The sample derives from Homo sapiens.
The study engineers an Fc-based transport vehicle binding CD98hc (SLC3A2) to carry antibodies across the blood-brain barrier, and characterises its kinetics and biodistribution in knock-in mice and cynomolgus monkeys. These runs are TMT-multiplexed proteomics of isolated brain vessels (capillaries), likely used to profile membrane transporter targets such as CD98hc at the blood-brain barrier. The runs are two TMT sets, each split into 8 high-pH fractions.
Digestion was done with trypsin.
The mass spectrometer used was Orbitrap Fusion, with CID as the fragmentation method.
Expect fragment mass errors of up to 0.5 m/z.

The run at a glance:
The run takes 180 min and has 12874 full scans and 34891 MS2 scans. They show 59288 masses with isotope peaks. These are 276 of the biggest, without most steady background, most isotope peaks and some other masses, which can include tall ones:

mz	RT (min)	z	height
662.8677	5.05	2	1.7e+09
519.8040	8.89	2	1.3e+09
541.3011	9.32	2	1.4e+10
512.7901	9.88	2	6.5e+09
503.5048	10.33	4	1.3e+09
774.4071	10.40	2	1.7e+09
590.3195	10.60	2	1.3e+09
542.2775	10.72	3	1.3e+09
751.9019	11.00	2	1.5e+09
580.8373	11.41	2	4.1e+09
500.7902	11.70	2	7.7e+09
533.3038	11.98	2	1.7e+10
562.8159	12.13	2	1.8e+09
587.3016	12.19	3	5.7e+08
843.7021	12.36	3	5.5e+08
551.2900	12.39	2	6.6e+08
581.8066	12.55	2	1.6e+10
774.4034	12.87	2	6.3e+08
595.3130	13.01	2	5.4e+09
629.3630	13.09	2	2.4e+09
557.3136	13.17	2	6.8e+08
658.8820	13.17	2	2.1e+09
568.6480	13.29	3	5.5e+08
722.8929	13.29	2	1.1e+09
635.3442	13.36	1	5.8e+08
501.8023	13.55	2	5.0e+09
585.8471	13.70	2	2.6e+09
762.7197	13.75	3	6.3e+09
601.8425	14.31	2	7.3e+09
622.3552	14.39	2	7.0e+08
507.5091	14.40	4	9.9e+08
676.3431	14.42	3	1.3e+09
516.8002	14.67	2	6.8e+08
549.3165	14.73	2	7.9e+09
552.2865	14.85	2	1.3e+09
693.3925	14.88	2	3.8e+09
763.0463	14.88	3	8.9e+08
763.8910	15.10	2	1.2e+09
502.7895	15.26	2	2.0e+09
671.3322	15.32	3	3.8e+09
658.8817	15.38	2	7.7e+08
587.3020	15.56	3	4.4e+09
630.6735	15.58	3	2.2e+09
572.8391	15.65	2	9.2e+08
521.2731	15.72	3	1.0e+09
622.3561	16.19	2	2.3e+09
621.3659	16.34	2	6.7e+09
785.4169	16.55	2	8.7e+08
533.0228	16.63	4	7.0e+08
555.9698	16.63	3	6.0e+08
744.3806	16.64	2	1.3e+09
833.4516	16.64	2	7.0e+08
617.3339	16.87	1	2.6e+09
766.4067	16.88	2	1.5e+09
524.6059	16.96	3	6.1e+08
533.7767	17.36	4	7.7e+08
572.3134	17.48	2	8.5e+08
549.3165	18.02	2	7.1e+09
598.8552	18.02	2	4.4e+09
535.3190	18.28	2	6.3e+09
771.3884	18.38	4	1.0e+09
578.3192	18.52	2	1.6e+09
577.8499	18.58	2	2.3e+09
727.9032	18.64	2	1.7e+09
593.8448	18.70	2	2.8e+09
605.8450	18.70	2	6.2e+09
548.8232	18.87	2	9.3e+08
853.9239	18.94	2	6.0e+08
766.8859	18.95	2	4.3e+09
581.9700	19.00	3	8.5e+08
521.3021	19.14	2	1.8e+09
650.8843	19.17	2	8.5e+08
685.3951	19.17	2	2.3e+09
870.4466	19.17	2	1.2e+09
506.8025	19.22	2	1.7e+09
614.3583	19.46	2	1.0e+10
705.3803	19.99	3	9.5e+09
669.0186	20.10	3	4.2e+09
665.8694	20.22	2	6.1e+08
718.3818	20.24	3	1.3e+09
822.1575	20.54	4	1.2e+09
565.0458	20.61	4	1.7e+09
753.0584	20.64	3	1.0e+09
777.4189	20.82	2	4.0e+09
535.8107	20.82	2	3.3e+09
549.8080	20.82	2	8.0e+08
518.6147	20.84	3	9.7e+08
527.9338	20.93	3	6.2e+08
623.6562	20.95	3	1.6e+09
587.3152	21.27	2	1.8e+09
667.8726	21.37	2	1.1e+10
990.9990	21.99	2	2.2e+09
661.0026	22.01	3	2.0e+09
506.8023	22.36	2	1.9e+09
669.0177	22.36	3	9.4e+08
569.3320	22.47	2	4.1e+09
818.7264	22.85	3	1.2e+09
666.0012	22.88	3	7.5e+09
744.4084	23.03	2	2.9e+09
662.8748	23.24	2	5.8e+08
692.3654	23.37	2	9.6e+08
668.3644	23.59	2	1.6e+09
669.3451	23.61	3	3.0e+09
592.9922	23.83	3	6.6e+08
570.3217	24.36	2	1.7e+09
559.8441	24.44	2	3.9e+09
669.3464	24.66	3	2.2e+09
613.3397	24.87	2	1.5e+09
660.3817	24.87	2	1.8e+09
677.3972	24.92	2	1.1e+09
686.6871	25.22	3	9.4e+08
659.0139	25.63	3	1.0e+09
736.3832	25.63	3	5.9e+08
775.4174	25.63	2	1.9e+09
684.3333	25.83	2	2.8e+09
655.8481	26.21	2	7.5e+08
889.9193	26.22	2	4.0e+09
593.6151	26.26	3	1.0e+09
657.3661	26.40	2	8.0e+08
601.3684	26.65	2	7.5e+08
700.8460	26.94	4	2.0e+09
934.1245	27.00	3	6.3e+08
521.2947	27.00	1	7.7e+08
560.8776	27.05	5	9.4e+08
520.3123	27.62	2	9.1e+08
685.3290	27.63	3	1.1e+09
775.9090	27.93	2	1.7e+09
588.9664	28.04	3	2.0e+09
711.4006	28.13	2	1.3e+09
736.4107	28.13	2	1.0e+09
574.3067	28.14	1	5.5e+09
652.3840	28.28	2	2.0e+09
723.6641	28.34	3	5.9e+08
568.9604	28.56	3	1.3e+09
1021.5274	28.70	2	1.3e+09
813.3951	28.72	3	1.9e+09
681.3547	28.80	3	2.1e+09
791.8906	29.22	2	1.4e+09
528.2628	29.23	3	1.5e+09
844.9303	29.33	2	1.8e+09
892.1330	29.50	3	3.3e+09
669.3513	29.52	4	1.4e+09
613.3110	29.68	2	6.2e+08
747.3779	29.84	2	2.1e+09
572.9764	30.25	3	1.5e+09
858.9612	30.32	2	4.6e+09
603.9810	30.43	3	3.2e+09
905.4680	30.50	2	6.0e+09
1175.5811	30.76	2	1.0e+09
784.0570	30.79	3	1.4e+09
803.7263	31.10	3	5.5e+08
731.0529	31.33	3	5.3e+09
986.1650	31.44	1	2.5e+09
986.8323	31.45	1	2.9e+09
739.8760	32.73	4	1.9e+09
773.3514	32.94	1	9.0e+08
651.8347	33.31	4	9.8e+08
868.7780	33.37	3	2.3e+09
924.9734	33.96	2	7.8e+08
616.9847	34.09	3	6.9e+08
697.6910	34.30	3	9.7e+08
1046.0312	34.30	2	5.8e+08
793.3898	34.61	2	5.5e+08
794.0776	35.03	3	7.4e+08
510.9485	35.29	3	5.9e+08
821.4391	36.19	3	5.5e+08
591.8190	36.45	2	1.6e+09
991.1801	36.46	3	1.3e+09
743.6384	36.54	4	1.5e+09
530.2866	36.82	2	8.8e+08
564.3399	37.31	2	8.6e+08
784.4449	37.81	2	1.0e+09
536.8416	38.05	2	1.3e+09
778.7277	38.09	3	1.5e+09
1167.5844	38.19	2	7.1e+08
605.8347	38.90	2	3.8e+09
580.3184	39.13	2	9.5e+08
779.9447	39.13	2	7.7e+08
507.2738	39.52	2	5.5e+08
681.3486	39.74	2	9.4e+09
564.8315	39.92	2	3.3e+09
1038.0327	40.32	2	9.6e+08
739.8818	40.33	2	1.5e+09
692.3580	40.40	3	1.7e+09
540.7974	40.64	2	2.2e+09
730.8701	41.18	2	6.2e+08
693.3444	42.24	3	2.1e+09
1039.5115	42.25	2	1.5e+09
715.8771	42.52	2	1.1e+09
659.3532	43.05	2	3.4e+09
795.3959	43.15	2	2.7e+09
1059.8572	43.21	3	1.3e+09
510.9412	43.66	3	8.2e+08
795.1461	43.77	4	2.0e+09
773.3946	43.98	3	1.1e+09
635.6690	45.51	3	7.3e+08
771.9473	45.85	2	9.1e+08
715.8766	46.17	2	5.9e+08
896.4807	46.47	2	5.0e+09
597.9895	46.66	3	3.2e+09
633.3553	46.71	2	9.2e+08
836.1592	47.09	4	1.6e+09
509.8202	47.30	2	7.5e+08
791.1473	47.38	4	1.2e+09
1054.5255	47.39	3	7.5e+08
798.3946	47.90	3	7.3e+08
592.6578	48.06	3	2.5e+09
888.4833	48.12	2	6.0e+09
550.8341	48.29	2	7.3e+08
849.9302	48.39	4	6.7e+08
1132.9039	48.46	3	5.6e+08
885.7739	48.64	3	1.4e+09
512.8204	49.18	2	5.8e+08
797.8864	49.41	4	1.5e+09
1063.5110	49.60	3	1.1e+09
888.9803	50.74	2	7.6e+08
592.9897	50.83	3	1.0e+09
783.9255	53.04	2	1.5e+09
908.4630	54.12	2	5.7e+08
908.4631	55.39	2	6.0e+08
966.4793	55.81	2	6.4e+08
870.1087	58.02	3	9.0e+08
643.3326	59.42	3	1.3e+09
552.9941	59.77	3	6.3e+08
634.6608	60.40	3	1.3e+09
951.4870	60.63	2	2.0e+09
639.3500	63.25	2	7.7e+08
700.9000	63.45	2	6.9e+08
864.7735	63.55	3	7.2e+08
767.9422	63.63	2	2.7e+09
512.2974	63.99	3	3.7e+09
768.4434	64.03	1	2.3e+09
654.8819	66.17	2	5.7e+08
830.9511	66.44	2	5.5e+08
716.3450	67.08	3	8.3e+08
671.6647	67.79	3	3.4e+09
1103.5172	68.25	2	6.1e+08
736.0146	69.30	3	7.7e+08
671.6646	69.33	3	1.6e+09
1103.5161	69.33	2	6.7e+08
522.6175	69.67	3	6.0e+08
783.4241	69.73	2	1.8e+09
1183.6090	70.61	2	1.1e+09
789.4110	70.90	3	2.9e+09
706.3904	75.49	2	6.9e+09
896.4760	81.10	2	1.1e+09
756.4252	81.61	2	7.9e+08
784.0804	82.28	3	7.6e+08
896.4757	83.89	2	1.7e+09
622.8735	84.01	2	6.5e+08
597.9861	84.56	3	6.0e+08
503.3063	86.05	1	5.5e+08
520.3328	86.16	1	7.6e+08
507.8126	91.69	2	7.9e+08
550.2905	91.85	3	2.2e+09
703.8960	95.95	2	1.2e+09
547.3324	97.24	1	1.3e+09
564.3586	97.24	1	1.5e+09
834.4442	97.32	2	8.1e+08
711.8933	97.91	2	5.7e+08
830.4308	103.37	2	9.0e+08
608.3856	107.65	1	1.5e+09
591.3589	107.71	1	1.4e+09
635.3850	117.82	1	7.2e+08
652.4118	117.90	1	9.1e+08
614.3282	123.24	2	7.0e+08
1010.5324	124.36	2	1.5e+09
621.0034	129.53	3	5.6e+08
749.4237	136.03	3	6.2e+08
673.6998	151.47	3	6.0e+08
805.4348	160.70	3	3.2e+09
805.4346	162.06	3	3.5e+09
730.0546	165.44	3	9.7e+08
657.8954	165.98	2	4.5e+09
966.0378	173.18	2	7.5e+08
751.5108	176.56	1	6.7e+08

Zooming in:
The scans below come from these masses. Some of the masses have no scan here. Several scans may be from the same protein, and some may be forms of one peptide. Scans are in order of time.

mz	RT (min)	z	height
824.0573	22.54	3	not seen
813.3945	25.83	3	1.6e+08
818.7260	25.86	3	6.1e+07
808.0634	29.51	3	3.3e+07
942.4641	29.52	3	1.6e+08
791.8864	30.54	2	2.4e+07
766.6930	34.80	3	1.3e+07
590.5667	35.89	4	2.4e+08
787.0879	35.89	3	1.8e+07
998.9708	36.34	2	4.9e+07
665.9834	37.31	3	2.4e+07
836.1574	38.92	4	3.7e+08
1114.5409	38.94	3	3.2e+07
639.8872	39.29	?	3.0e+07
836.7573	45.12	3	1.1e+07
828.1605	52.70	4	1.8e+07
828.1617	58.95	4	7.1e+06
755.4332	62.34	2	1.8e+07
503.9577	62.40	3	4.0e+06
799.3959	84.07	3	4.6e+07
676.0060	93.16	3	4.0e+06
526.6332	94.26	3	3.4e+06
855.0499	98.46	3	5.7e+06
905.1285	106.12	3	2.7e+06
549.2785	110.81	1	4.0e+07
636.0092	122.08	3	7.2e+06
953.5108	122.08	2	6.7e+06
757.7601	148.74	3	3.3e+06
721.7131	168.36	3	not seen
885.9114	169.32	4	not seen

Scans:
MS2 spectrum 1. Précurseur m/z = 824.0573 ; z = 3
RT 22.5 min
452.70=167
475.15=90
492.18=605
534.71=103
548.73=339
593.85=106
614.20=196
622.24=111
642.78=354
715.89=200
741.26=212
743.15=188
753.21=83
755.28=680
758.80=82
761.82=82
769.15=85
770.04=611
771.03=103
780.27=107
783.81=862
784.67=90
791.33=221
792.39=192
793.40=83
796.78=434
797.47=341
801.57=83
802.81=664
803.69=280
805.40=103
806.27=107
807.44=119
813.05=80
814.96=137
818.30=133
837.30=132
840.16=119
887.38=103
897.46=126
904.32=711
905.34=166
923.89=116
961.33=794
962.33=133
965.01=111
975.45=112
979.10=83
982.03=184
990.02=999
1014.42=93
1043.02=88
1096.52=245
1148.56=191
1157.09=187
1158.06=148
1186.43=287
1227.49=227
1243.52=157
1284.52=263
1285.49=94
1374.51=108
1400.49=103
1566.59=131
Candidate peptides:
  [TMT6plex]-RGP[Oxidation]P[Oxidation]GAP[Oxidation]GEMGPQGP[Oxidation]P[Oxidation]GEP[Oxidation]GFR, 70%
Identified fragments: 452.70 -> y8++; 475.15 -> y4-NH3; 492.18 -> y4; 548.73 -> b9++; 593.85 -> y11++; 614.20 -> b10++; 622.24 -> y12++; 642.78 -> b11++; 755.28 -> b13++; 783.81 -> b14++; 791.33 -> y7; 797.47 -> b6; 818.30 -> prec-H2O+++; 837.30 -> y16++; 904.32 -> y8; 905.34 -> y8 isotope; 961.33 -> y9; 962.33 -> y9 isotope; 990.02 -> b18++; 1014.42 -> y20++; 1043.02 -> y21++; 1096.52 -> b9; 1148.56 -> b21++; 1186.43 -> y11; 1227.49 -> b10; 1243.52 -> y12; 1284.52 -> b11; 1285.49 -> b11 isotope; 1374.51 -> y13; 1566.59 -> b14

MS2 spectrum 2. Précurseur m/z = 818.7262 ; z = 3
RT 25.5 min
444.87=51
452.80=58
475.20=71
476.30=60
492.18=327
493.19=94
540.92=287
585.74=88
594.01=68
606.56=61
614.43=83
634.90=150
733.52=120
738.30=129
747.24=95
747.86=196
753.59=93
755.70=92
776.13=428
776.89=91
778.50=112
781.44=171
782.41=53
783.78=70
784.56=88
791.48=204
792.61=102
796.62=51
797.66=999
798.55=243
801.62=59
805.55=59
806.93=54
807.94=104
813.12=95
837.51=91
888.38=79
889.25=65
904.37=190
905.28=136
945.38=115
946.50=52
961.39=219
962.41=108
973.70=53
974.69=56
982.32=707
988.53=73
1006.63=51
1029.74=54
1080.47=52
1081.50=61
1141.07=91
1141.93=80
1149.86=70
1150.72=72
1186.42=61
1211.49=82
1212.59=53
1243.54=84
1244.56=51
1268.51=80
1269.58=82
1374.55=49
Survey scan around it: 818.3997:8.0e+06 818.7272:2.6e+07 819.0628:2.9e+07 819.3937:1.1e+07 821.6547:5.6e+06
Candidate peptides:
  [TMT6plex]-RGPP[Oxidation]GAP[Oxidation]GEMGPQGP[Oxidation]P[Oxidation]GEP[Oxidation]GFR, 65%
Identified fragments: 452.80 -> y8++; 475.20 -> y4-NH3; 492.18 -> y4; 493.19 -> y4 isotope; 540.92 -> b9++; 594.01 -> y11++; 634.90 -> b11++; 738.30 -> b13-H2O++; 747.86 -> b13++; 776.13 -> b14++; 781.44 -> b6; 782.41 -> b6 isotope; 791.48 -> y7; 792.61 -> y7 isotope; 837.51 -> y16++; 904.37 -> y8; 905.28 -> y8 isotope; 961.39 -> y9; 962.41 -> y9 isotope; 982.32 -> b18++; 1006.63 -> y20++; 1080.47 -> b9; 1186.42 -> y11; 1211.49 -> b10; 1212.59 -> b10 isotope; 1243.54 -> y12; 1244.56 -> y12 isotope; 1268.51 -> b11; 1374.55 -> y13

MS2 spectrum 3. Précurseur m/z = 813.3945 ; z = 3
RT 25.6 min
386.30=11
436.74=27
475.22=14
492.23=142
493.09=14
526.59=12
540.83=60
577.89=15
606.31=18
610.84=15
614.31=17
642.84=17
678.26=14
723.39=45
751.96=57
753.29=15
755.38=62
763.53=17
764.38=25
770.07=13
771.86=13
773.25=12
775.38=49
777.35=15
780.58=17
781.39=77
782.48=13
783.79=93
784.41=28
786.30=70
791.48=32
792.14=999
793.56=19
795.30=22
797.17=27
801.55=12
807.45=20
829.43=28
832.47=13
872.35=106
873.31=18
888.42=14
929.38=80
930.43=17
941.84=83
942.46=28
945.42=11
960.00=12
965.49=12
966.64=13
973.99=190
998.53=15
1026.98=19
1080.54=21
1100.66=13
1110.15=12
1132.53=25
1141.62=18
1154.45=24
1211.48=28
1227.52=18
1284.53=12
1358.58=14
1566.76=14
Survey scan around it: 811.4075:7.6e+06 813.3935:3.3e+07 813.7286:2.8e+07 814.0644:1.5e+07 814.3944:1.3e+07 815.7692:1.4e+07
Candidate peptides:
  [TMT6plex]-RGP[Oxidation]PGAP[Oxidation]GEM[Oxidation]GPQGPPGEP[Oxidation]GFR, 35%
  [TMT6plex]-RGPP[Oxidation]GAP[Oxidation]GEM[Oxidation]GPQGPPGEP[Oxidation]GFR, 30%
The doubt is over which residue is modified.
Identified fragments (top candidate): 436.74 -> y8++; 492.23 -> y4; 493.09 -> y4 isotope; 540.83 -> b9++; 755.38 -> b13++; 775.38 -> y7; 781.39 -> b6; 782.48 -> b6 isotope; 783.79 -> b14++; 807.45 -> prec-H2O+++; 829.43 -> y16++; 872.35 -> y8; 873.31 -> y8 isotope; 929.38 -> y9; 930.43 -> y9 isotope; 941.84 -> y19++; 973.99 -> b18++; 1080.54 -> b9; 1132.53 -> b21++; 1154.45 -> y11; 1211.48 -> y12; 1284.53 -> b11; 1358.58 -> y13

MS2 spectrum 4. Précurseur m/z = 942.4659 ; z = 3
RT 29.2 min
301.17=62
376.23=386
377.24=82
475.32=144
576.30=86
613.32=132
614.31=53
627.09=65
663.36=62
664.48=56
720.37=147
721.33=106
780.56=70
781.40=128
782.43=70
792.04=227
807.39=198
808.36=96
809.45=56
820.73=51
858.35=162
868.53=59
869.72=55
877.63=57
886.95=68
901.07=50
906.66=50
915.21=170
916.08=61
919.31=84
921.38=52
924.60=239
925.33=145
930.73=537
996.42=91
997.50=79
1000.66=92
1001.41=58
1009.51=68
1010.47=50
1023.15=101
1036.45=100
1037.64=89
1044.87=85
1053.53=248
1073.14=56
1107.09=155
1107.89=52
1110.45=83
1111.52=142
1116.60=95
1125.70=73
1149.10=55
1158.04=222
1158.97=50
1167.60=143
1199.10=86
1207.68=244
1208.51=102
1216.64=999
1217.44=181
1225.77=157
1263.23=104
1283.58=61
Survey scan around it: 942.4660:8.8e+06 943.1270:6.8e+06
Candidate peptides:
  [TMT6plex]-APNTPASGAN[Deamidated]GDGSM[Oxidation]SQTQSGSTVK[TMT6plex], 60%
  [TMT6plex]-APNTPASGANGDGSM[Oxidation]SQTQ[Deamidated]SGSTVK[TMT6plex], 10%
  [TMT6plex]-APNTPASGANGDGSM[Oxidation]SQTQSGSTVK[TMT6plex] as its M+1 isotope, 10%
  [TMT6plex]-APNTPASGANGDGSM[Oxidation]SQ[Deamidated]TQSGSTVK[TMT6plex], 5%
Identified fragments (top candidate): 301.17 -> b1; 376.23 -> y1; 377.24 -> y1 isotope; 475.32 -> y2; 576.30 -> y3; 613.32 -> b4; 614.31 -> b4 isotope; 663.36 -> y4; 720.37 -> y5; 781.40 -> b6; 782.43 -> b6 isotope; 807.39 -> y6; 808.36 -> y6 isotope; 858.35 -> y15++; 868.53 -> b7; 915.21 -> y16++; 925.33 -> b8; 996.42 -> b9; 1023.15 -> y19++; 1036.45 -> y8; 1053.53 -> b20++; 1107.09 -> y21++; 1111.52 -> b10; 1116.60 -> b22-H2O++; 1125.70 -> b22++; 1158.04 -> y22++; 1216.64 -> b24-H2O++; 1225.77 -> b24++; 1263.23 -> y24++; 1283.58 -> b12

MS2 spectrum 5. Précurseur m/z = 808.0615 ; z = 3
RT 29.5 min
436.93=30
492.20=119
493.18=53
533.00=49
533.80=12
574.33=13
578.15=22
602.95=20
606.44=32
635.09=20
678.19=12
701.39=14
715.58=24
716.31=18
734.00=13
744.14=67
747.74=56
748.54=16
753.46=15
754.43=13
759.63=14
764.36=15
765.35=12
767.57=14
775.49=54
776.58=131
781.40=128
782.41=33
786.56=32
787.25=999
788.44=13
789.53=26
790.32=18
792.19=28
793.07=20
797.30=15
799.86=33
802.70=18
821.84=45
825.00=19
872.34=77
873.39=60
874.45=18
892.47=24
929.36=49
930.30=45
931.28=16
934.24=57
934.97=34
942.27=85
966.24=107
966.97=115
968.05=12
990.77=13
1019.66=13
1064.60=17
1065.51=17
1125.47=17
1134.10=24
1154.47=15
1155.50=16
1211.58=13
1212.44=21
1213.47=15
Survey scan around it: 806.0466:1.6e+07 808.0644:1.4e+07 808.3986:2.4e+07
Candidate peptides:
  [TMT6plex]-RGPP[Oxidation]GAPGEM[Oxidation]GPQGPPGEP[Oxidation]GFR, 50%
  [TMT6plex]-RGPPGAP[Oxidation]GEM[Oxidation]GPQGPPGEP[Oxidation]GFR, 10%
The doubt is over which residue is modified.
Identified fragments (top candidate): 492.20 -> y4; 493.18 -> y4 isotope; 781.40 -> b6; 782.41 -> b6 isotope; 821.84 -> y16++; 872.34 -> y8; 892.47 -> b17-H2O++; 929.36 -> y9; 942.27 -> y19++; 966.24 -> b18++

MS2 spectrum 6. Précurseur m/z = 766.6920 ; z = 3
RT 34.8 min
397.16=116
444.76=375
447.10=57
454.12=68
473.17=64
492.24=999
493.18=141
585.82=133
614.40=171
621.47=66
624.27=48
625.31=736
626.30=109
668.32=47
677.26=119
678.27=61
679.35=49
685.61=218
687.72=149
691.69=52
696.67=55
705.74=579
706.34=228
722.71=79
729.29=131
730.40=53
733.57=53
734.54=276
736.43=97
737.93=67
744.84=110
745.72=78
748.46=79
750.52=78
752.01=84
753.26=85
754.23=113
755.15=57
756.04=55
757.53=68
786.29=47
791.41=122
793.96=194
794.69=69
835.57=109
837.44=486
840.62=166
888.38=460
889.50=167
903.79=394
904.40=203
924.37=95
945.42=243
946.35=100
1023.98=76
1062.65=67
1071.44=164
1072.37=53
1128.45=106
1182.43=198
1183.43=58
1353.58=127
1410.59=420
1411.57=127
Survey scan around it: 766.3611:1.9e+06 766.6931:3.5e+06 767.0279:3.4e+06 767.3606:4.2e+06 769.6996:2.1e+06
Candidate peptides:
  [TMT6plex]-GPP[Oxidation]GAP[Oxidation]GEM[Oxidation]GPQGPP[Oxidation]GEP[Oxidation]GFR, 65%
Identified fragments: 444.76 -> y8++; 473.17 -> y9++; 492.24 -> y4; 493.18 -> y4 isotope; 585.82 -> y11++; 614.40 -> y12++; 625.31 -> b5; 626.30 -> b5 isotope; 668.32 -> b12-H2O++; 677.26 -> b12++; 687.72 -> y13++; 705.74 -> b13++; 754.23 -> b14++; 791.41 -> y7; 837.44 -> y16++; 888.38 -> y8; 889.50 -> y8 isotope; 903.79 -> b17++; 924.37 -> b8; 945.42 -> y9; 946.35 -> y9 isotope; 1062.65 -> b20++; 1071.44 -> b9; 1072.37 -> b9 isotope; 1128.45 -> b10; 1353.58 -> b12; 1410.59 -> b13; 1411.57 -> b13 isotope

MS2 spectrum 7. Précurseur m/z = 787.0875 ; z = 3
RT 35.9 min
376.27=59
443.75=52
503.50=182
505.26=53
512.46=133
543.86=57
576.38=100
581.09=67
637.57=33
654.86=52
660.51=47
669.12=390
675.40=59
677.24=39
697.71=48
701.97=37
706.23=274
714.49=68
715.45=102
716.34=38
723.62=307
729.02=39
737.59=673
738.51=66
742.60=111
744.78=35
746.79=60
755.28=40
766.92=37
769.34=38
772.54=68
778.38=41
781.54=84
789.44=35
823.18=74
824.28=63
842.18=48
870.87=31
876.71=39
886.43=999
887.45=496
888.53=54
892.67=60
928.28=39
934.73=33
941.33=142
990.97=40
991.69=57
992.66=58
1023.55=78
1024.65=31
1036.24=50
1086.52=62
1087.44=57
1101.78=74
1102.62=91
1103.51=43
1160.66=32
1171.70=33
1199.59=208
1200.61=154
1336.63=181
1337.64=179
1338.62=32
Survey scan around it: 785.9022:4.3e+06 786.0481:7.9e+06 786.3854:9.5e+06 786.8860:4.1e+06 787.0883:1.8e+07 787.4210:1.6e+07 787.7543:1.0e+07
Candidate peptides:
  RDQNYPGAIAIHHPNVAEK[TMT6plex], 99%
Identified fragments: 376.27 -> y1; 443.75 -> y6++; 505.26 -> y2; 512.46 -> y7++; 543.86 -> b10++; 576.38 -> y3; 637.57 -> y9++; 669.12 -> b12++; 675.40 -> y4; 677.24 -> b5; 737.59 -> b13++; 789.44 -> y5; 842.18 -> y14++; 886.43 -> y6; 887.45 -> y6 isotope; 892.67 -> b16++; 992.66 -> b18++; 1023.55 -> y7; 1024.65 -> y7 isotope; 1086.52 -> b10; 1160.66 -> y8; 1199.59 -> b11; 1200.61 -> b11 isotope; 1336.63 -> b12; 1337.64 -> b12 isotope

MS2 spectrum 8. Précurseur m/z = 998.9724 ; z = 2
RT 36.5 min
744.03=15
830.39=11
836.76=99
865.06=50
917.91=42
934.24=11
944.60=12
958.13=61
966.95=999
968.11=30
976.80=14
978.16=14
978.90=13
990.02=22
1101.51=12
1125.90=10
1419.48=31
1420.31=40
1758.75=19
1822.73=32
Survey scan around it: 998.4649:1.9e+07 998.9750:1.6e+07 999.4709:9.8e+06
Candidate peptides:
  [TMT6plex]-GEQGFM[Oxidation]GNTGPTGAVGDR as its M+1 isotope, 35%
Identified fragments: no ion series assigned

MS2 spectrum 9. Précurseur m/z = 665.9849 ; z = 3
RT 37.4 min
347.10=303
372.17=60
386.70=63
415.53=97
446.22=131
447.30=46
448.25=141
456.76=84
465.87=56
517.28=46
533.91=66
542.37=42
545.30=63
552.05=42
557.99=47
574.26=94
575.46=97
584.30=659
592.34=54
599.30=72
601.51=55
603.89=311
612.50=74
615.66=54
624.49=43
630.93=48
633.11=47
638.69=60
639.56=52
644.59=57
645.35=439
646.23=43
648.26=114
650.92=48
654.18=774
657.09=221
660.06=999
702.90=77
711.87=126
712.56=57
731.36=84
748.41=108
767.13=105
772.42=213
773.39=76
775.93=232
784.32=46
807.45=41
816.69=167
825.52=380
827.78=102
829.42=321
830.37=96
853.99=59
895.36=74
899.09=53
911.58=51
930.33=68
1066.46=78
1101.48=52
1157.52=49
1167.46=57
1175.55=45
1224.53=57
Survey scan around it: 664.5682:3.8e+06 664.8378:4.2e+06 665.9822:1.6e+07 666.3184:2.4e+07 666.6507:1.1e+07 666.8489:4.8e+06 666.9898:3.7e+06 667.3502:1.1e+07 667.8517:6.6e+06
Candidate peptides:
  [TMT6plex]-GEQGFM[Oxidation]GNTGPTGAVGDR, 99%
Identified fragments: 347.10 -> y3; 386.70 -> y8++; 415.53 -> y9++; 446.22 -> y4; 447.30 -> y4 isotope; 448.25 -> b6++; 456.76 -> y10-H2O++; 465.87 -> y10++; 517.28 -> y5; 574.26 -> y6; 575.46 -> b9-H2O++; 584.30 -> b9++; 603.89 -> b10-H2O++; 660.06 -> prec-H2O+++; 711.87 -> b12++; 731.36 -> b5-NH3 or b13-H2O++; 748.41 -> b5; 767.13 -> b14-H2O++; 772.42 -> y8; 773.39 -> y8 isotope; 775.93 -> b14++; 825.52 -> b15++; 829.42 -> y9; 830.37 -> y9 isotope; 853.99 -> b16++; 895.36 -> b6; 911.58 -> b17++; 1066.46 -> b8; 1101.48 -> y12; 1167.46 -> b9; 1224.53 -> b10

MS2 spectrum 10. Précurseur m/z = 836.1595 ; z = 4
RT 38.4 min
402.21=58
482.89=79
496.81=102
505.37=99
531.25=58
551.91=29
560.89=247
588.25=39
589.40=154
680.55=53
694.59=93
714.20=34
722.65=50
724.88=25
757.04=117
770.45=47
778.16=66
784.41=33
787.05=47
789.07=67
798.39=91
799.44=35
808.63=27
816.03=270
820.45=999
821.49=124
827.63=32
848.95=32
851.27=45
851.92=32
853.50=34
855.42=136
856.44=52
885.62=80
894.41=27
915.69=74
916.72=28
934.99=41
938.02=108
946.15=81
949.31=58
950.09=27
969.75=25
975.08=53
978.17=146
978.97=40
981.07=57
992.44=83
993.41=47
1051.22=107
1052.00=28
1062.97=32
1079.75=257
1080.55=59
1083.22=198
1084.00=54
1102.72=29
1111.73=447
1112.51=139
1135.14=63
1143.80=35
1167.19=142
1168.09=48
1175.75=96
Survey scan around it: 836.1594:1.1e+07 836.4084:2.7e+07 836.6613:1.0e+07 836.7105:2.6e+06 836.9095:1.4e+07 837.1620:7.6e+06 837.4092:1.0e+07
Candidate peptides:
  [TMT6plex]-GDEGPIGHQGPIGQEGAP[Oxidation]GRP[Oxidation]GSP[Oxidation]GLP[Oxidation]GMP[Oxidation]GR, 50%
  [TMT6plex]-GDEGPIGHQGPIGQEGAP[Oxidation]GRP[Oxidation]GSP[Oxidation]GLP[Oxidation]GM[Oxidation]PGR, 10%
  [TMT6plex]-GDEGPIGHQGPIGQEGAP[Oxidation]GRP[Oxidation]GSP[Oxidation]GLPGM[Oxidation]P[Oxidation]GR, 10%
The doubt is over which residue is modified.
Identified fragments (top candidate): 402.21 -> b2; 496.81 -> b8++; 531.25 -> b3; 560.89 -> b9++; 588.25 -> b4; 589.40 -> b10++; 694.59 -> b12++; 757.04 -> y15++ or b21+++; 798.39 -> b6; 799.44 -> b6 isotope; 820.45 -> y17++; 855.42 -> b7; 856.44 -> b7 isotope; 885.62 -> y18++; 938.02 -> y29+++; 978.17 -> y20++; 992.44 -> b8; 993.41 -> b8 isotope; 1083.22 -> y22++; 1111.73 -> y23++; 1135.14 -> b21++; 1175.75 -> y24++

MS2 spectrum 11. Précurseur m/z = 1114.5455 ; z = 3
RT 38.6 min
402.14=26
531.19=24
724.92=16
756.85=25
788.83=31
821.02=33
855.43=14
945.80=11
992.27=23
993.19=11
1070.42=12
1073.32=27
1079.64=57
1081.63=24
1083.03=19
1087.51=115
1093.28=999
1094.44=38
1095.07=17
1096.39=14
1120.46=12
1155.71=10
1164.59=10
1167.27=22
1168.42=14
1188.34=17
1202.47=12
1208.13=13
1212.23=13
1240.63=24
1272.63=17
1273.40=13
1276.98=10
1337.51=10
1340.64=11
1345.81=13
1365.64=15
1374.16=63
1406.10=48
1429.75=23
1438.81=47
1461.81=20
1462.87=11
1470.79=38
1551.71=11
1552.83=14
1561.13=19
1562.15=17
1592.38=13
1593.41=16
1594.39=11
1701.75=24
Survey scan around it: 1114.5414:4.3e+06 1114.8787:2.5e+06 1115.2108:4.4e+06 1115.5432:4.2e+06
Candidate peptides:
  [TMT6plex]-GDEGPIGHQGPIGQEGAPGRP[Oxidation]GSP[Oxidation]GLP[Oxidation]GM[Oxidation]P[Oxidation]GR, 30%
Identified fragments: 402.14 -> b2; 756.85 -> y15++; 821.02 -> y17++; 1406.10 -> y29++; 1470.79 -> y30++; 1701.75 -> b15

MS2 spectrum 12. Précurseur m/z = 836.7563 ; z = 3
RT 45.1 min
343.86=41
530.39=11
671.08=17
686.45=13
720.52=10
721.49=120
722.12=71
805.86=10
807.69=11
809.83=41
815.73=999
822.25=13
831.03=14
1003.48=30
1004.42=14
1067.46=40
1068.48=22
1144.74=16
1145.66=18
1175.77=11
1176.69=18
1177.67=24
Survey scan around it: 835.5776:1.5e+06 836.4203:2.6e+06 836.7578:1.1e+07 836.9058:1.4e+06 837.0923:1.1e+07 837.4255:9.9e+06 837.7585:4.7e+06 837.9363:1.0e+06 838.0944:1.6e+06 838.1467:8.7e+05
Candidate peptides:
  [TMT6plex]-GEQGFM[Oxidation]GN[Deamidated]TGPTGAVGDRGPK[TMT6plex], 85%
Identified fragments: 343.86 -> y4++; 721.49 -> y13++; 1067.46 -> b8; 1068.48 -> b8 isotope

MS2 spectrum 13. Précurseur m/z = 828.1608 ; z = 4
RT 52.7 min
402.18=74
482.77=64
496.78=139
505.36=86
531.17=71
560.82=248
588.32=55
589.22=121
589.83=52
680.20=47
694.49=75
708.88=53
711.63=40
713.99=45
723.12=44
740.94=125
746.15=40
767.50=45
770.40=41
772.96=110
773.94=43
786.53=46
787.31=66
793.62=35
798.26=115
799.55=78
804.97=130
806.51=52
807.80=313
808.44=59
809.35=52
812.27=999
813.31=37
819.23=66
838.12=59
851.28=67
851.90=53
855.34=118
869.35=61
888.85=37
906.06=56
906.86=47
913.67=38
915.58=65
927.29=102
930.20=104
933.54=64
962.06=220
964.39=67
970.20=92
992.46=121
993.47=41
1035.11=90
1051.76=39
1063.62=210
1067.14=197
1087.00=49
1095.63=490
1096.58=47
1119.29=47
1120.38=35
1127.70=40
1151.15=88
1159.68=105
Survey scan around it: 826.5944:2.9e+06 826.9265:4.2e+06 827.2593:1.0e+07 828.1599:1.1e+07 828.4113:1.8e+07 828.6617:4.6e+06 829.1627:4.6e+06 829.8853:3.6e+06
Candidate peptides:
  [TMT6plex]-GDEGPIGHQGPIGQEGAPGRP[Oxidation]GSPGLP[Oxidation]GMP[Oxidation]GR, 10%
  [TMT6plex]-GDEGPIGHQGPIGQEGAP[Oxidation]GRPGSPGLP[Oxidation]GMP[Oxidation]GR, 10%
  [TMT6plex]-GDEGPIGHQGPIGQEGAPGRP[Oxidation]GSP[Oxidation]GLP[Oxidation]GMPGR, 5%
  [TMT6plex]-GDEGPIGHQGPIGQEGAPGRP[Oxidation]GSP[Oxidation]GLPGMP[Oxidation]GR, 5%
The doubt is over which residue is modified.
Identified fragments (top candidate): 402.18 -> b2; 496.78 -> b8++; 531.17 -> b3; 560.82 -> b9++; 588.32 -> b4; 589.22 -> b10++; 740.94 -> y15++; 798.26 -> b6; 804.97 -> y17++; 855.34 -> b7; 869.35 -> y18++; 915.58 -> b17++; 927.29 -> y29+++; 933.54 -> y19++; 962.06 -> y20++; 970.20 -> y30+++; 992.46 -> b8 or b19++; 1067.14 -> y22++; 1095.63 -> y23++; 1159.68 -> y24++

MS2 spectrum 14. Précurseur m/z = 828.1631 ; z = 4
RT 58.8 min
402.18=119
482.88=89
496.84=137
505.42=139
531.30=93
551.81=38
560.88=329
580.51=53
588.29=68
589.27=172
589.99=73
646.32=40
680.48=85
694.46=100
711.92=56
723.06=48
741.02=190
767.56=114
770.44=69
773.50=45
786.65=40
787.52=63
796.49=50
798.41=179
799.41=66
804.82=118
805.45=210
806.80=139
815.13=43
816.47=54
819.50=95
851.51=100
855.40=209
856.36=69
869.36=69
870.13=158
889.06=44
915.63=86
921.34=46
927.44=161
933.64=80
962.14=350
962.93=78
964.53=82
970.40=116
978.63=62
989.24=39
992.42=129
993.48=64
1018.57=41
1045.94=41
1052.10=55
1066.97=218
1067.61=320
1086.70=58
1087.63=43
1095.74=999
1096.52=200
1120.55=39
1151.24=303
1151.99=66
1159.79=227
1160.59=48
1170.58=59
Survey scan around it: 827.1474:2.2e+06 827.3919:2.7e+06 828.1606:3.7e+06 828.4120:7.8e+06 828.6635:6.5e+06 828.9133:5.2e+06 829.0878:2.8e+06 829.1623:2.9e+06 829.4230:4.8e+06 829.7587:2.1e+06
Candidate peptides:
  [TMT6plex]-GDEGPIGHQGPIGQEGAPGRPGSP[Oxidation]GLP[Oxidation]GMP[Oxidation]GR, 25%
  [TMT6plex]-GDEGPIGHQGPIGQEGAPGRP[Oxidation]GSPGLP[Oxidation]GMP[Oxidation]GR, 25%
The doubt is over which residue is modified.
Identified fragments (top candidate): 402.18 -> b2; 496.84 -> b8++; 531.30 -> b3; 560.88 -> b9++; 588.29 -> b4; 589.27 -> b10++; 646.32 -> y6; 694.46 -> b12++; 767.56 -> y16-H2O++ or y24-H2O+++; 798.41 -> b6; 804.82 -> y17++; 816.47 -> y8; 851.51 -> b15++; 855.40 -> b7; 856.36 -> b7 isotope; 869.36 -> y18++; 915.63 -> b17++; 927.44 -> y29+++; 933.64 -> y19++; 962.14 -> y20++; 970.40 -> y30+++; 992.42 -> b8 or b19++; 1018.57 -> y21++; 1066.97 -> y22++; 1095.74 -> y23++; 1120.55 -> b9; 1159.79 -> y24++; 1170.58 -> y12

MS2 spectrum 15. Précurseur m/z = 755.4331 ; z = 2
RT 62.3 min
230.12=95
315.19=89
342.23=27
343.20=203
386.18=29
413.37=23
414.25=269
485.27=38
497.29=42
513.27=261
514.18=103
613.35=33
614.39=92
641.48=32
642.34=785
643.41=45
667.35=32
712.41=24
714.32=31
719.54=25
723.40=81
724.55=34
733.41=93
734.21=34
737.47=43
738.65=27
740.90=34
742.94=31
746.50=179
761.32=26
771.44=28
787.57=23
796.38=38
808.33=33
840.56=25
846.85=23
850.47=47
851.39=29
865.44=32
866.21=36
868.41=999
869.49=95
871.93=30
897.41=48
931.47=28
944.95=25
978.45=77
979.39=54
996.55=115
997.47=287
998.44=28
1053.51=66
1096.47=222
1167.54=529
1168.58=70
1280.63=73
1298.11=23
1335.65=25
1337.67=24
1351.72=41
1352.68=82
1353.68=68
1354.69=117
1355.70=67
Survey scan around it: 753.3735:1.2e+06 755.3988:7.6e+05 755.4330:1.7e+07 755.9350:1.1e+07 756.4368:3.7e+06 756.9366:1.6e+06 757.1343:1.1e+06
Candidate peptides:
  [TMT6plex]-IAVQ[Deamidated]PGTVGPQGR, 99%
Identified fragments: 315.19 -> a1; 342.23 -> y3-H2O; 343.20 -> b1; 414.25 -> b2; 485.27 -> a3; 497.29 -> y5-NH3; 513.27 -> b3; 514.18 -> y5; 613.35 -> y6; 614.39 -> a4; 642.34 -> b4; 643.41 -> b4 isotope; 714.32 -> y7; 746.50 -> prec-H2O++; 771.44 -> y8; 796.38 -> b6; 850.47 -> y9-H2O; 868.41 -> y9; 869.49 -> y9 isotope; 897.41 -> b7; 978.45 -> b8-H2O; 996.55 -> b8; 997.47 -> y10; 998.44 -> y10 isotope; 1053.51 -> b9; 1096.47 -> y11; 1167.54 -> y12; 1168.58 -> y12 isotope; 1335.65 -> b12

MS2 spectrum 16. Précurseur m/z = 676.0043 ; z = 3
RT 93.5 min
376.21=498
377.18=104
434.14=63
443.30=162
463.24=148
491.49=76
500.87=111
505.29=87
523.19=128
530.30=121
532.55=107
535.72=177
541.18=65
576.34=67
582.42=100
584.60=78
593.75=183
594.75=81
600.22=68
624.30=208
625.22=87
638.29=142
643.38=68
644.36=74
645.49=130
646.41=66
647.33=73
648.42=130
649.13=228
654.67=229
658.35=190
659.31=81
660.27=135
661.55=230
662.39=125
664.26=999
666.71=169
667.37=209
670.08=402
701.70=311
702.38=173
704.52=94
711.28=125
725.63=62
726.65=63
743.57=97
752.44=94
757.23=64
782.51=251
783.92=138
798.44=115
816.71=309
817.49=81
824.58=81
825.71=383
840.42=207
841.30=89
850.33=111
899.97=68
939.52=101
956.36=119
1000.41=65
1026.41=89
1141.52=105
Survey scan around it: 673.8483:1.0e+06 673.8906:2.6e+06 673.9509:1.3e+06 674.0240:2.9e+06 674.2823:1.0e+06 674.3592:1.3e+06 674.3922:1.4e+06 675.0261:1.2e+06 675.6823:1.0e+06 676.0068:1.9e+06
Candidate peptides:
  [TMT6plex]-APLAEEWDNM[Oxidation]TM[Oxidation]K[TMT6plex], 99%
Identified fragments: 376.21 -> y1; 377.18 -> y1 isotope; 443.30 -> y5++; 500.87 -> y6++; 523.19 -> y2; 582.42 -> b4; 593.75 -> y7++; 624.30 -> y3; 625.22 -> y3 isotope; 658.35 -> y8++; 670.08 -> prec-H2O+++; 701.70 -> b10++; 711.28 -> b5; 752.44 -> b11++; 816.71 -> b12-H2O++; 825.71 -> b12++; 840.42 -> b6; 841.30 -> b6 isotope; 1000.41 -> y6; 1026.41 -> b7; 1141.52 -> b8

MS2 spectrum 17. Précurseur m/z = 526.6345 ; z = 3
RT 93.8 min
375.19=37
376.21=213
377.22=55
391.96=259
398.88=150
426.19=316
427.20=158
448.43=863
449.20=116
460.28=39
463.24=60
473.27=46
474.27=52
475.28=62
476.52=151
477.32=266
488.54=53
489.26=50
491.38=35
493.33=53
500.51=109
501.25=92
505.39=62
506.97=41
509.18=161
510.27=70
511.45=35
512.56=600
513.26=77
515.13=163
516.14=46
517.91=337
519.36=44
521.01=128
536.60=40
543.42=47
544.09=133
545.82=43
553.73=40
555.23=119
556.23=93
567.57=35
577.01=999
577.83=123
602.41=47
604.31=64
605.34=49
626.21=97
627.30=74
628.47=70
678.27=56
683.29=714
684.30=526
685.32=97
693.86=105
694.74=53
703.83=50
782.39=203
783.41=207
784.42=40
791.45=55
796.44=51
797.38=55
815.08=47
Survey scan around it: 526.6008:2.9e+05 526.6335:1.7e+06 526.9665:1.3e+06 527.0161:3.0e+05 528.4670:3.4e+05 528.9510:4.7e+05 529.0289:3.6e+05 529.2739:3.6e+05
Candidate peptides: none found

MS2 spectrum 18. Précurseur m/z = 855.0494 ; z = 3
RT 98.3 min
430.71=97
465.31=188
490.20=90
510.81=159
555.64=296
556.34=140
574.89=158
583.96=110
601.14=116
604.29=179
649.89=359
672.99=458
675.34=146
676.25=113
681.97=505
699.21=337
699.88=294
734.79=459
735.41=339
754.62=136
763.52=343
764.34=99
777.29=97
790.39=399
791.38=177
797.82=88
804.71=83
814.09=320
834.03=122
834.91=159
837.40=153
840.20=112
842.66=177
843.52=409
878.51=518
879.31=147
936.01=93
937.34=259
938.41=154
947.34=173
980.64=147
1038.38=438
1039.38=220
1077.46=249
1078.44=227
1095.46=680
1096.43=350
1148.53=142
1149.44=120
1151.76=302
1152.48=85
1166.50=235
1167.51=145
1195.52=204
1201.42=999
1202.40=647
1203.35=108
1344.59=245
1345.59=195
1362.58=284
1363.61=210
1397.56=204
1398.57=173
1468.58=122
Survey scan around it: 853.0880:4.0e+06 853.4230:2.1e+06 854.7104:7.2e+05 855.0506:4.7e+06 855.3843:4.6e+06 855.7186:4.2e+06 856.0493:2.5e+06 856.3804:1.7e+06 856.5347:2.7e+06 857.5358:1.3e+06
Candidate peptides:
  [TMT6plex]-C[Carbamidomethyl]GGDGTTC[Carbamidomethyl]YPVAGTFDANDLSR, 99%
Identified fragments: 490.20 -> y4; 574.89 -> y11-H2O++; 583.96 -> y11++; 601.14 -> b4-H2O or b9++; 604.29 -> y5; 649.89 -> b10++; 675.34 -> y6; 681.97 -> y13++; 699.21 -> b11++; 734.79 -> b12++; 763.52 -> y14++ or b13++; 777.29 -> b6; 790.39 -> y7; 791.38 -> y7 isotope; 814.09 -> b14++; 843.52 -> y15++; 878.51 -> b15-H2O++ or b7; 937.34 -> y8; 938.41 -> y8 isotope; 980.64 -> b17++; 1038.38 -> b8 or y9; 1077.46 -> y10-H2O; 1095.46 -> y10; 1096.43 -> y10 isotope; 1148.53 -> y11-H2O; 1149.44 -> y11-H2O isotope; 1151.76 -> b20++; 1166.50 -> y11; 1167.51 -> y11 isotope; 1201.42 -> b9; 1202.40 -> b9 isotope; 1344.59 -> y13-H2O; 1345.59 -> y13-H2O isotope; 1362.58 -> y13; 1363.61 -> y13 isotope; 1397.56 -> b11; 1398.57 -> b11 isotope; 1468.58 -> b12

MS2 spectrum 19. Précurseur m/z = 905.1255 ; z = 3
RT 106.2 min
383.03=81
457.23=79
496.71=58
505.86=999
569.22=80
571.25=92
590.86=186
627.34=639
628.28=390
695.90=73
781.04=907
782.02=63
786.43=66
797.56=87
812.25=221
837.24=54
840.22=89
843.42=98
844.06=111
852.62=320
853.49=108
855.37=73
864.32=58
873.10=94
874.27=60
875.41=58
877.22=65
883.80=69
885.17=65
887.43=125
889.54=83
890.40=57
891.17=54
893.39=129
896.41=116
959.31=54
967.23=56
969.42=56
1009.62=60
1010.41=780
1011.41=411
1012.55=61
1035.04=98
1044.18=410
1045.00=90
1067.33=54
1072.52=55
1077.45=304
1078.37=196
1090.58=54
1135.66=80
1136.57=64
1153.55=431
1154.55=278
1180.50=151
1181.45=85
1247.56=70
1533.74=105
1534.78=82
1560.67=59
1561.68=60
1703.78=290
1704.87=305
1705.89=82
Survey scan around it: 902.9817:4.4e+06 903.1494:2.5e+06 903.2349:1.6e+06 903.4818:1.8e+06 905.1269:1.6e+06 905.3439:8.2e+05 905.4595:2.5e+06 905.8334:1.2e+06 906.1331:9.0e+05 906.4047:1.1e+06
Candidate peptides:
  [TMT6plex]-GAVGLP[Oxidation]GPDGSP[Oxidation]GPIGLP[Oxidation]GPDGPP[Oxidation]GER, 35%
Identified fragments: 457.23 -> b3; 505.86 -> y10++; 571.25 -> y5; 590.86 -> y12++; 627.34 -> b5; 628.28 -> y6; 695.90 -> y14++; 781.04 -> y16++; 797.56 -> b7; 840.22 -> y8; 843.42 -> b17-H2O++; 852.62 -> b17++; 1009.62 -> b9; 1010.41 -> y10; 1011.41 -> y10 isotope; 1044.18 -> y22++; 1072.52 -> b22++; 1135.66 -> b11-H2O; 1136.57 -> b11-H2O isotope; 1153.55 -> b11; 1154.55 -> b11 isotope; 1180.50 -> y12; 1181.45 -> y12 isotope; 1533.74 -> b15; 1534.78 -> b15 isotope; 1560.67 -> y16; 1561.68 -> y16 isotope; 1703.78 -> b17; 1704.87 -> b17 isotope

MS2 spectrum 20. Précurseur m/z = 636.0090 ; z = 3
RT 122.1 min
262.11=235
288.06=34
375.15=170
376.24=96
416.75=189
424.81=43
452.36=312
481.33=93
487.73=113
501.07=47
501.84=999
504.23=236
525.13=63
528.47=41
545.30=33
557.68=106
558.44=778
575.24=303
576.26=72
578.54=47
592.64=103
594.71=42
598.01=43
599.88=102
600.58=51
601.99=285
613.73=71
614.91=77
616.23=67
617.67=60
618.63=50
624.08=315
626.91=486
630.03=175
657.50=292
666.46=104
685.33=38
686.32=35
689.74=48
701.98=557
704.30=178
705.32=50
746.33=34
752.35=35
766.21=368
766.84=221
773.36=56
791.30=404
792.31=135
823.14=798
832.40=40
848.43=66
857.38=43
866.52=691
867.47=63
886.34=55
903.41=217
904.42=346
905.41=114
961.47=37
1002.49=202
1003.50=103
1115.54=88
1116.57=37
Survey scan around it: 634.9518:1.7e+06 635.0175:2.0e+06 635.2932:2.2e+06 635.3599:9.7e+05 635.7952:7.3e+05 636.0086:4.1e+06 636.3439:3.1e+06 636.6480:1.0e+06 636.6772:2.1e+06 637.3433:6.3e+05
Candidate peptides:
  [TMT6plex]-IIGGDM[Oxidation]AVLSEAELSR, 99%
Identified fragments: 262.11 -> y2; 288.06 -> y5++; 375.15 -> y3; 416.75 -> b6++; 452.36 -> b7++ or y8++; 501.84 -> b8++; 504.23 -> y4; 558.44 -> b9++; 575.24 -> y5; 576.26 -> y5 isotope; 601.99 -> b10++; 630.03 -> prec-H2O+++; 657.50 -> b11-H2O++; 666.46 -> b11++; 685.33 -> b5; 701.98 -> b12++; 704.30 -> y6; 705.32 -> y6 isotope; 766.21 -> b13++; 791.30 -> y7; 792.31 -> y7 isotope; 823.14 -> b14++; 832.40 -> b6; 857.38 -> b15-H2O++; 866.52 -> b15++; 903.41 -> b7; 904.42 -> y8; 905.41 -> y8 isotope; 1002.49 -> b8; 1115.54 -> b9; 1116.57 -> b9 isotope

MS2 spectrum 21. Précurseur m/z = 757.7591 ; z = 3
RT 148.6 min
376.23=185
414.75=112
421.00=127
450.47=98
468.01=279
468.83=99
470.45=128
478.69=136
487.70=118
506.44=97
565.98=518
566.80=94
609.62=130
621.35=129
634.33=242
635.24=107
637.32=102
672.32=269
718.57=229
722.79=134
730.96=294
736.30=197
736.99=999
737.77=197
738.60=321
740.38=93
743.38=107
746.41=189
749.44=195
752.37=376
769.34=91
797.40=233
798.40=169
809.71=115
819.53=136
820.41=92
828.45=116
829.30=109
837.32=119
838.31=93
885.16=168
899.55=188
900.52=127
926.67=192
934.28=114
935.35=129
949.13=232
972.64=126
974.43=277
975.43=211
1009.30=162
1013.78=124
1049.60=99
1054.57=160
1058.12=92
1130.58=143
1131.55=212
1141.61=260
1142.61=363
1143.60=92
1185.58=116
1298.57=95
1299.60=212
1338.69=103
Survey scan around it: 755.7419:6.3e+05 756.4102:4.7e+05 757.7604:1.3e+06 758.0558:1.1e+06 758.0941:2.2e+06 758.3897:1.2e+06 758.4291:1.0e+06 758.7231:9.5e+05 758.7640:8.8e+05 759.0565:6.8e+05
Candidate peptides:
  [TMT6plex]-VLGSLEALEPVHYEEK[TMT6plex], 90%
Identified fragments: 376.23 -> y1; 565.98 -> y7++; 634.33 -> y3; 635.24 -> y3 isotope; 797.40 -> y4; 819.53 -> b13++; 828.45 -> b6; 899.55 -> b7; 900.52 -> b7 isotope; 1130.58 -> y7; 1141.61 -> b9

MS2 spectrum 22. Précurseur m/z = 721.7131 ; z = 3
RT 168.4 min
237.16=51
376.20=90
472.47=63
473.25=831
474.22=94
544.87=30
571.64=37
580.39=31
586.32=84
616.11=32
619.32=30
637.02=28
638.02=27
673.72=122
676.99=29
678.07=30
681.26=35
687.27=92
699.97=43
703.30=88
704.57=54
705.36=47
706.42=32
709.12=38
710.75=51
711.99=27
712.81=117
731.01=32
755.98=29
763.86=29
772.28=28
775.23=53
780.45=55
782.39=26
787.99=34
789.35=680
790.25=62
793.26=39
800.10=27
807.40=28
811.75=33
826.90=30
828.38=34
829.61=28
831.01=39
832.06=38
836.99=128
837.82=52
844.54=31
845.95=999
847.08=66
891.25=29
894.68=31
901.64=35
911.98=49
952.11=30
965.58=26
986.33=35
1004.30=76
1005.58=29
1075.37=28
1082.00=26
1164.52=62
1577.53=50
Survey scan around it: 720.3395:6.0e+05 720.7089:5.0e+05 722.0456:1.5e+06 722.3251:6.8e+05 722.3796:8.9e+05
Candidate peptides:
  FLDGDELTLADC[Carbamidomethyl]NLLPK[TMT6plex], 99%
Identified fragments: 237.16 -> y2++; 376.20 -> y1; 473.25 -> y2; 474.22 -> y2 isotope; 544.87 -> y7++; 580.39 -> y8++; 586.32 -> y3; 637.02 -> y9++; 687.27 -> y10++; 772.28 -> b7-H2O; 789.35 -> b14++; 836.99 -> b15-H2O++; 845.95 -> b15++; 891.25 -> b8; 952.11 -> y15++; 1004.30 -> b9; 1075.37 -> b10; 1577.53 -> b14

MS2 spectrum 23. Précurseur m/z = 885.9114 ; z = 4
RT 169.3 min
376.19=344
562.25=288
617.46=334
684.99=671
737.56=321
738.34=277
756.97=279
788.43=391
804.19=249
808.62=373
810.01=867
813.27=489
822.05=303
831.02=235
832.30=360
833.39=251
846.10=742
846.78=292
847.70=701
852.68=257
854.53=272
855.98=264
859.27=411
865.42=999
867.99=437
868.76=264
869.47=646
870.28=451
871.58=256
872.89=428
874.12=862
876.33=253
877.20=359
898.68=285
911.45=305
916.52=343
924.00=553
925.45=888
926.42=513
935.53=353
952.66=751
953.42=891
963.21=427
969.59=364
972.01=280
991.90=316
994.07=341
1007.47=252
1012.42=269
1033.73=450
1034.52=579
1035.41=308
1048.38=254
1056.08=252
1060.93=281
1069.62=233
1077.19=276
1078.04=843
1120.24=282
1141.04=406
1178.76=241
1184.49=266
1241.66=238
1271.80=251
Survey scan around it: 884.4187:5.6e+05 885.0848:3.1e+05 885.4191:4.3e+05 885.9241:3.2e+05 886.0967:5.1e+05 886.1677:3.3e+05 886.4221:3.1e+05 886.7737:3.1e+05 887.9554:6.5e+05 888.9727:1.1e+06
Candidate peptides:
  [TMT6plex]-AESGTQGYESFSYGGVDPYMWEPQELGAVR as its M+1 isotope, 85%
  [TMT6plex]-AESGTQ[Deamidated]GYESFSYGGVDPYMWEPQELGAVR, 5%
Either deamidation, or the instrument picked a heavier isotope.
Identified fragments (top candidate): 869.47 -> y8; 870.28 -> y8 isotope; 876.33 -> b15++; 924.00 -> y16++; 925.45 -> b16++; 952.66 -> y17++; 1178.76 -> b20++; 1184.49 -> y10; 1271.80 -> b21++

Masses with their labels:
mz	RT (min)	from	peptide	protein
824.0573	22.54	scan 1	[TMT6plex]-RGP[Oxidation]P[Oxidation]GAP[Oxidation]GEMGPQGP[Oxidation]P[Oxidation]GEP[Oxidation]GFR (uncertain)	COL4A2, if the peptide is right
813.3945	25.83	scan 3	[TMT6plex]-RGP[Oxidation]PGAP[Oxidation]GEM[Oxidation]GPQGPPGEP[Oxidation]GFR (only a guess)	COL4A2, if the peptide is right
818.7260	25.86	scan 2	[TMT6plex]-RGPP[Oxidation]GAP[Oxidation]GEMGPQGP[Oxidation]P[Oxidation]GEP[Oxidation]GFR (uncertain)	COL4A2, if the peptide is right
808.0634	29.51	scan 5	[TMT6plex]-RGPP[Oxidation]GAPGEM[Oxidation]GPQGPPGEP[Oxidation]GFR (uncertain)	COL4A2, if the peptide is right
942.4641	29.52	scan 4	[TMT6plex]-APNTPASGAN[Deamidated]GDGSM[Oxidation]SQTQSGSTVK[TMT6plex] (modification uncertain)	Protease 1 (P15636) of Achromobacter lyticus, a contaminant
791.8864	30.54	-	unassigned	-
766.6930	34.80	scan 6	[TMT6plex]-GPP[Oxidation]GAP[Oxidation]GEM[Oxidation]GPQGPP[Oxidation]GEP[Oxidation]GFR (uncertain)	COL4A2, if the peptide is right
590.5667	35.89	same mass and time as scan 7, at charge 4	RDQNYPGAIAIHHPNVAEK[TMT6plex]	Protease 1 (P15636) of Achromobacter lyticus, a contaminant
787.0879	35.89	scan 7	RDQNYPGAIAIHHPNVAEK[TMT6plex]	Protease 1 (P15636) of Achromobacter lyticus, a contaminant
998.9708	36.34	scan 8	[TMT6plex]-GEQGFM[Oxidation]GNTGPTGAVGDR as its M+1 isotope (only a guess)	COL4A2, if the peptide is right
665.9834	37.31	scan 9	[TMT6plex]-GEQGFM[Oxidation]GNTGPTGAVGDR	COL4A2
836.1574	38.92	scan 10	[TMT6plex]-GDEGPIGHQGPIGQEGAP[Oxidation]GRP[Oxidation]GSP[Oxidation]GLP[Oxidation]GMP[Oxidation]GR (only a guess)	COL4A2, if the peptide is right
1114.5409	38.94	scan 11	[TMT6plex]-GDEGPIGHQGPIGQEGAPGRP[Oxidation]GSP[Oxidation]GLP[Oxidation]GM[Oxidation]P[Oxidation]GR (only a guess)	COL4A2, if the peptide is right
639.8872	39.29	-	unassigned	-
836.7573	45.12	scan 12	[TMT6plex]-GEQGFM[Oxidation]GN[Deamidated]TGPTGAVGDRGPK[TMT6plex]	COL4A2
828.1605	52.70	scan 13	[TMT6plex]-GDEGPIGHQGPIGQEGAPGRP[Oxidation]GSPGLP[Oxidation]GMP[Oxidation]GR (only a guess)	COL4A2, if the peptide is right
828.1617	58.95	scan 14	[TMT6plex]-GDEGPIGHQGPIGQEGAPGRPGSP[Oxidation]GLP[Oxidation]GMP[Oxidation]GR (only a guess)	COL4A2, if the peptide is right
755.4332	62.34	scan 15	[TMT6plex]-IAVQ[Deamidated]PGTVGPQGR	COL4A2
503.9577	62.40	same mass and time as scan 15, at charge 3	[TMT6plex]-IAVQ[Deamidated]PGTVGPQGR	COL4A2
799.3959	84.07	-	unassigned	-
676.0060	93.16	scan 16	[TMT6plex]-APLAEEWDNM[Oxidation]TM[Oxidation]K[TMT6plex]	MAOB
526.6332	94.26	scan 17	unassigned	-
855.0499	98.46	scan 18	[TMT6plex]-C[Carbamidomethyl]GGDGTTC[Carbamidomethyl]YPVAGTFDANDLSR	PAPLN
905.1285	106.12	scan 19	[TMT6plex]-GAVGLP[Oxidation]GPDGSP[Oxidation]GPIGLP[Oxidation]GPDGPP[Oxidation]GER (only a guess)	COL4A2, if the peptide is right
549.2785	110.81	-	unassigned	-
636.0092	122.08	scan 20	[TMT6plex]-IIGGDM[Oxidation]AVLSEAELSR	PAPLN
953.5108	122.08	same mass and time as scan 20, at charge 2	[TMT6plex]-IIGGDM[Oxidation]AVLSEAELSR	PAPLN
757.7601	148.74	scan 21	[TMT6plex]-VLGSLEALEPVHYEEK[TMT6plex]	MAOB
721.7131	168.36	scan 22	FLDGDELTLADC[Carbamidomethyl]NLLPK[TMT6plex]	CLIC5 (or a close relative)
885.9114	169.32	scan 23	[TMT6plex]-AESGTQGYESFSYGGVDPYMWEPQELGAVR as its M+1 isotope	RBSN

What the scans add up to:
- Scans 4 and 7: 2 peptides of Protease 1 (P15636, Achromobacter lyticus), a common contaminant. These scans cover residues 287-311 and 342-360 of its 653 residues.
- Scans 9, 12 and 15: 3 peptides of Collagen alpha-2(IV) chain (COL4A2, P08572). These scans cover residues 1350-1370 and 1397-1409 of its 1712 residues. Scans 1, 2, 3, 5, 6, 8, 10, 11, 13, 14 and 19 may belong here too.
- Scans 16 and 21: 2 peptides of Amine oxidase [flavin-containing] B (MAOB, P27338). These scans cover residues 137-149 and 371-386 of its 520 residues.
- Scans 18 and 20: 2 peptides of Papilin (PAPLN, O95428). These scans cover residues 175-196 and 994-1009 of its 1278 residues.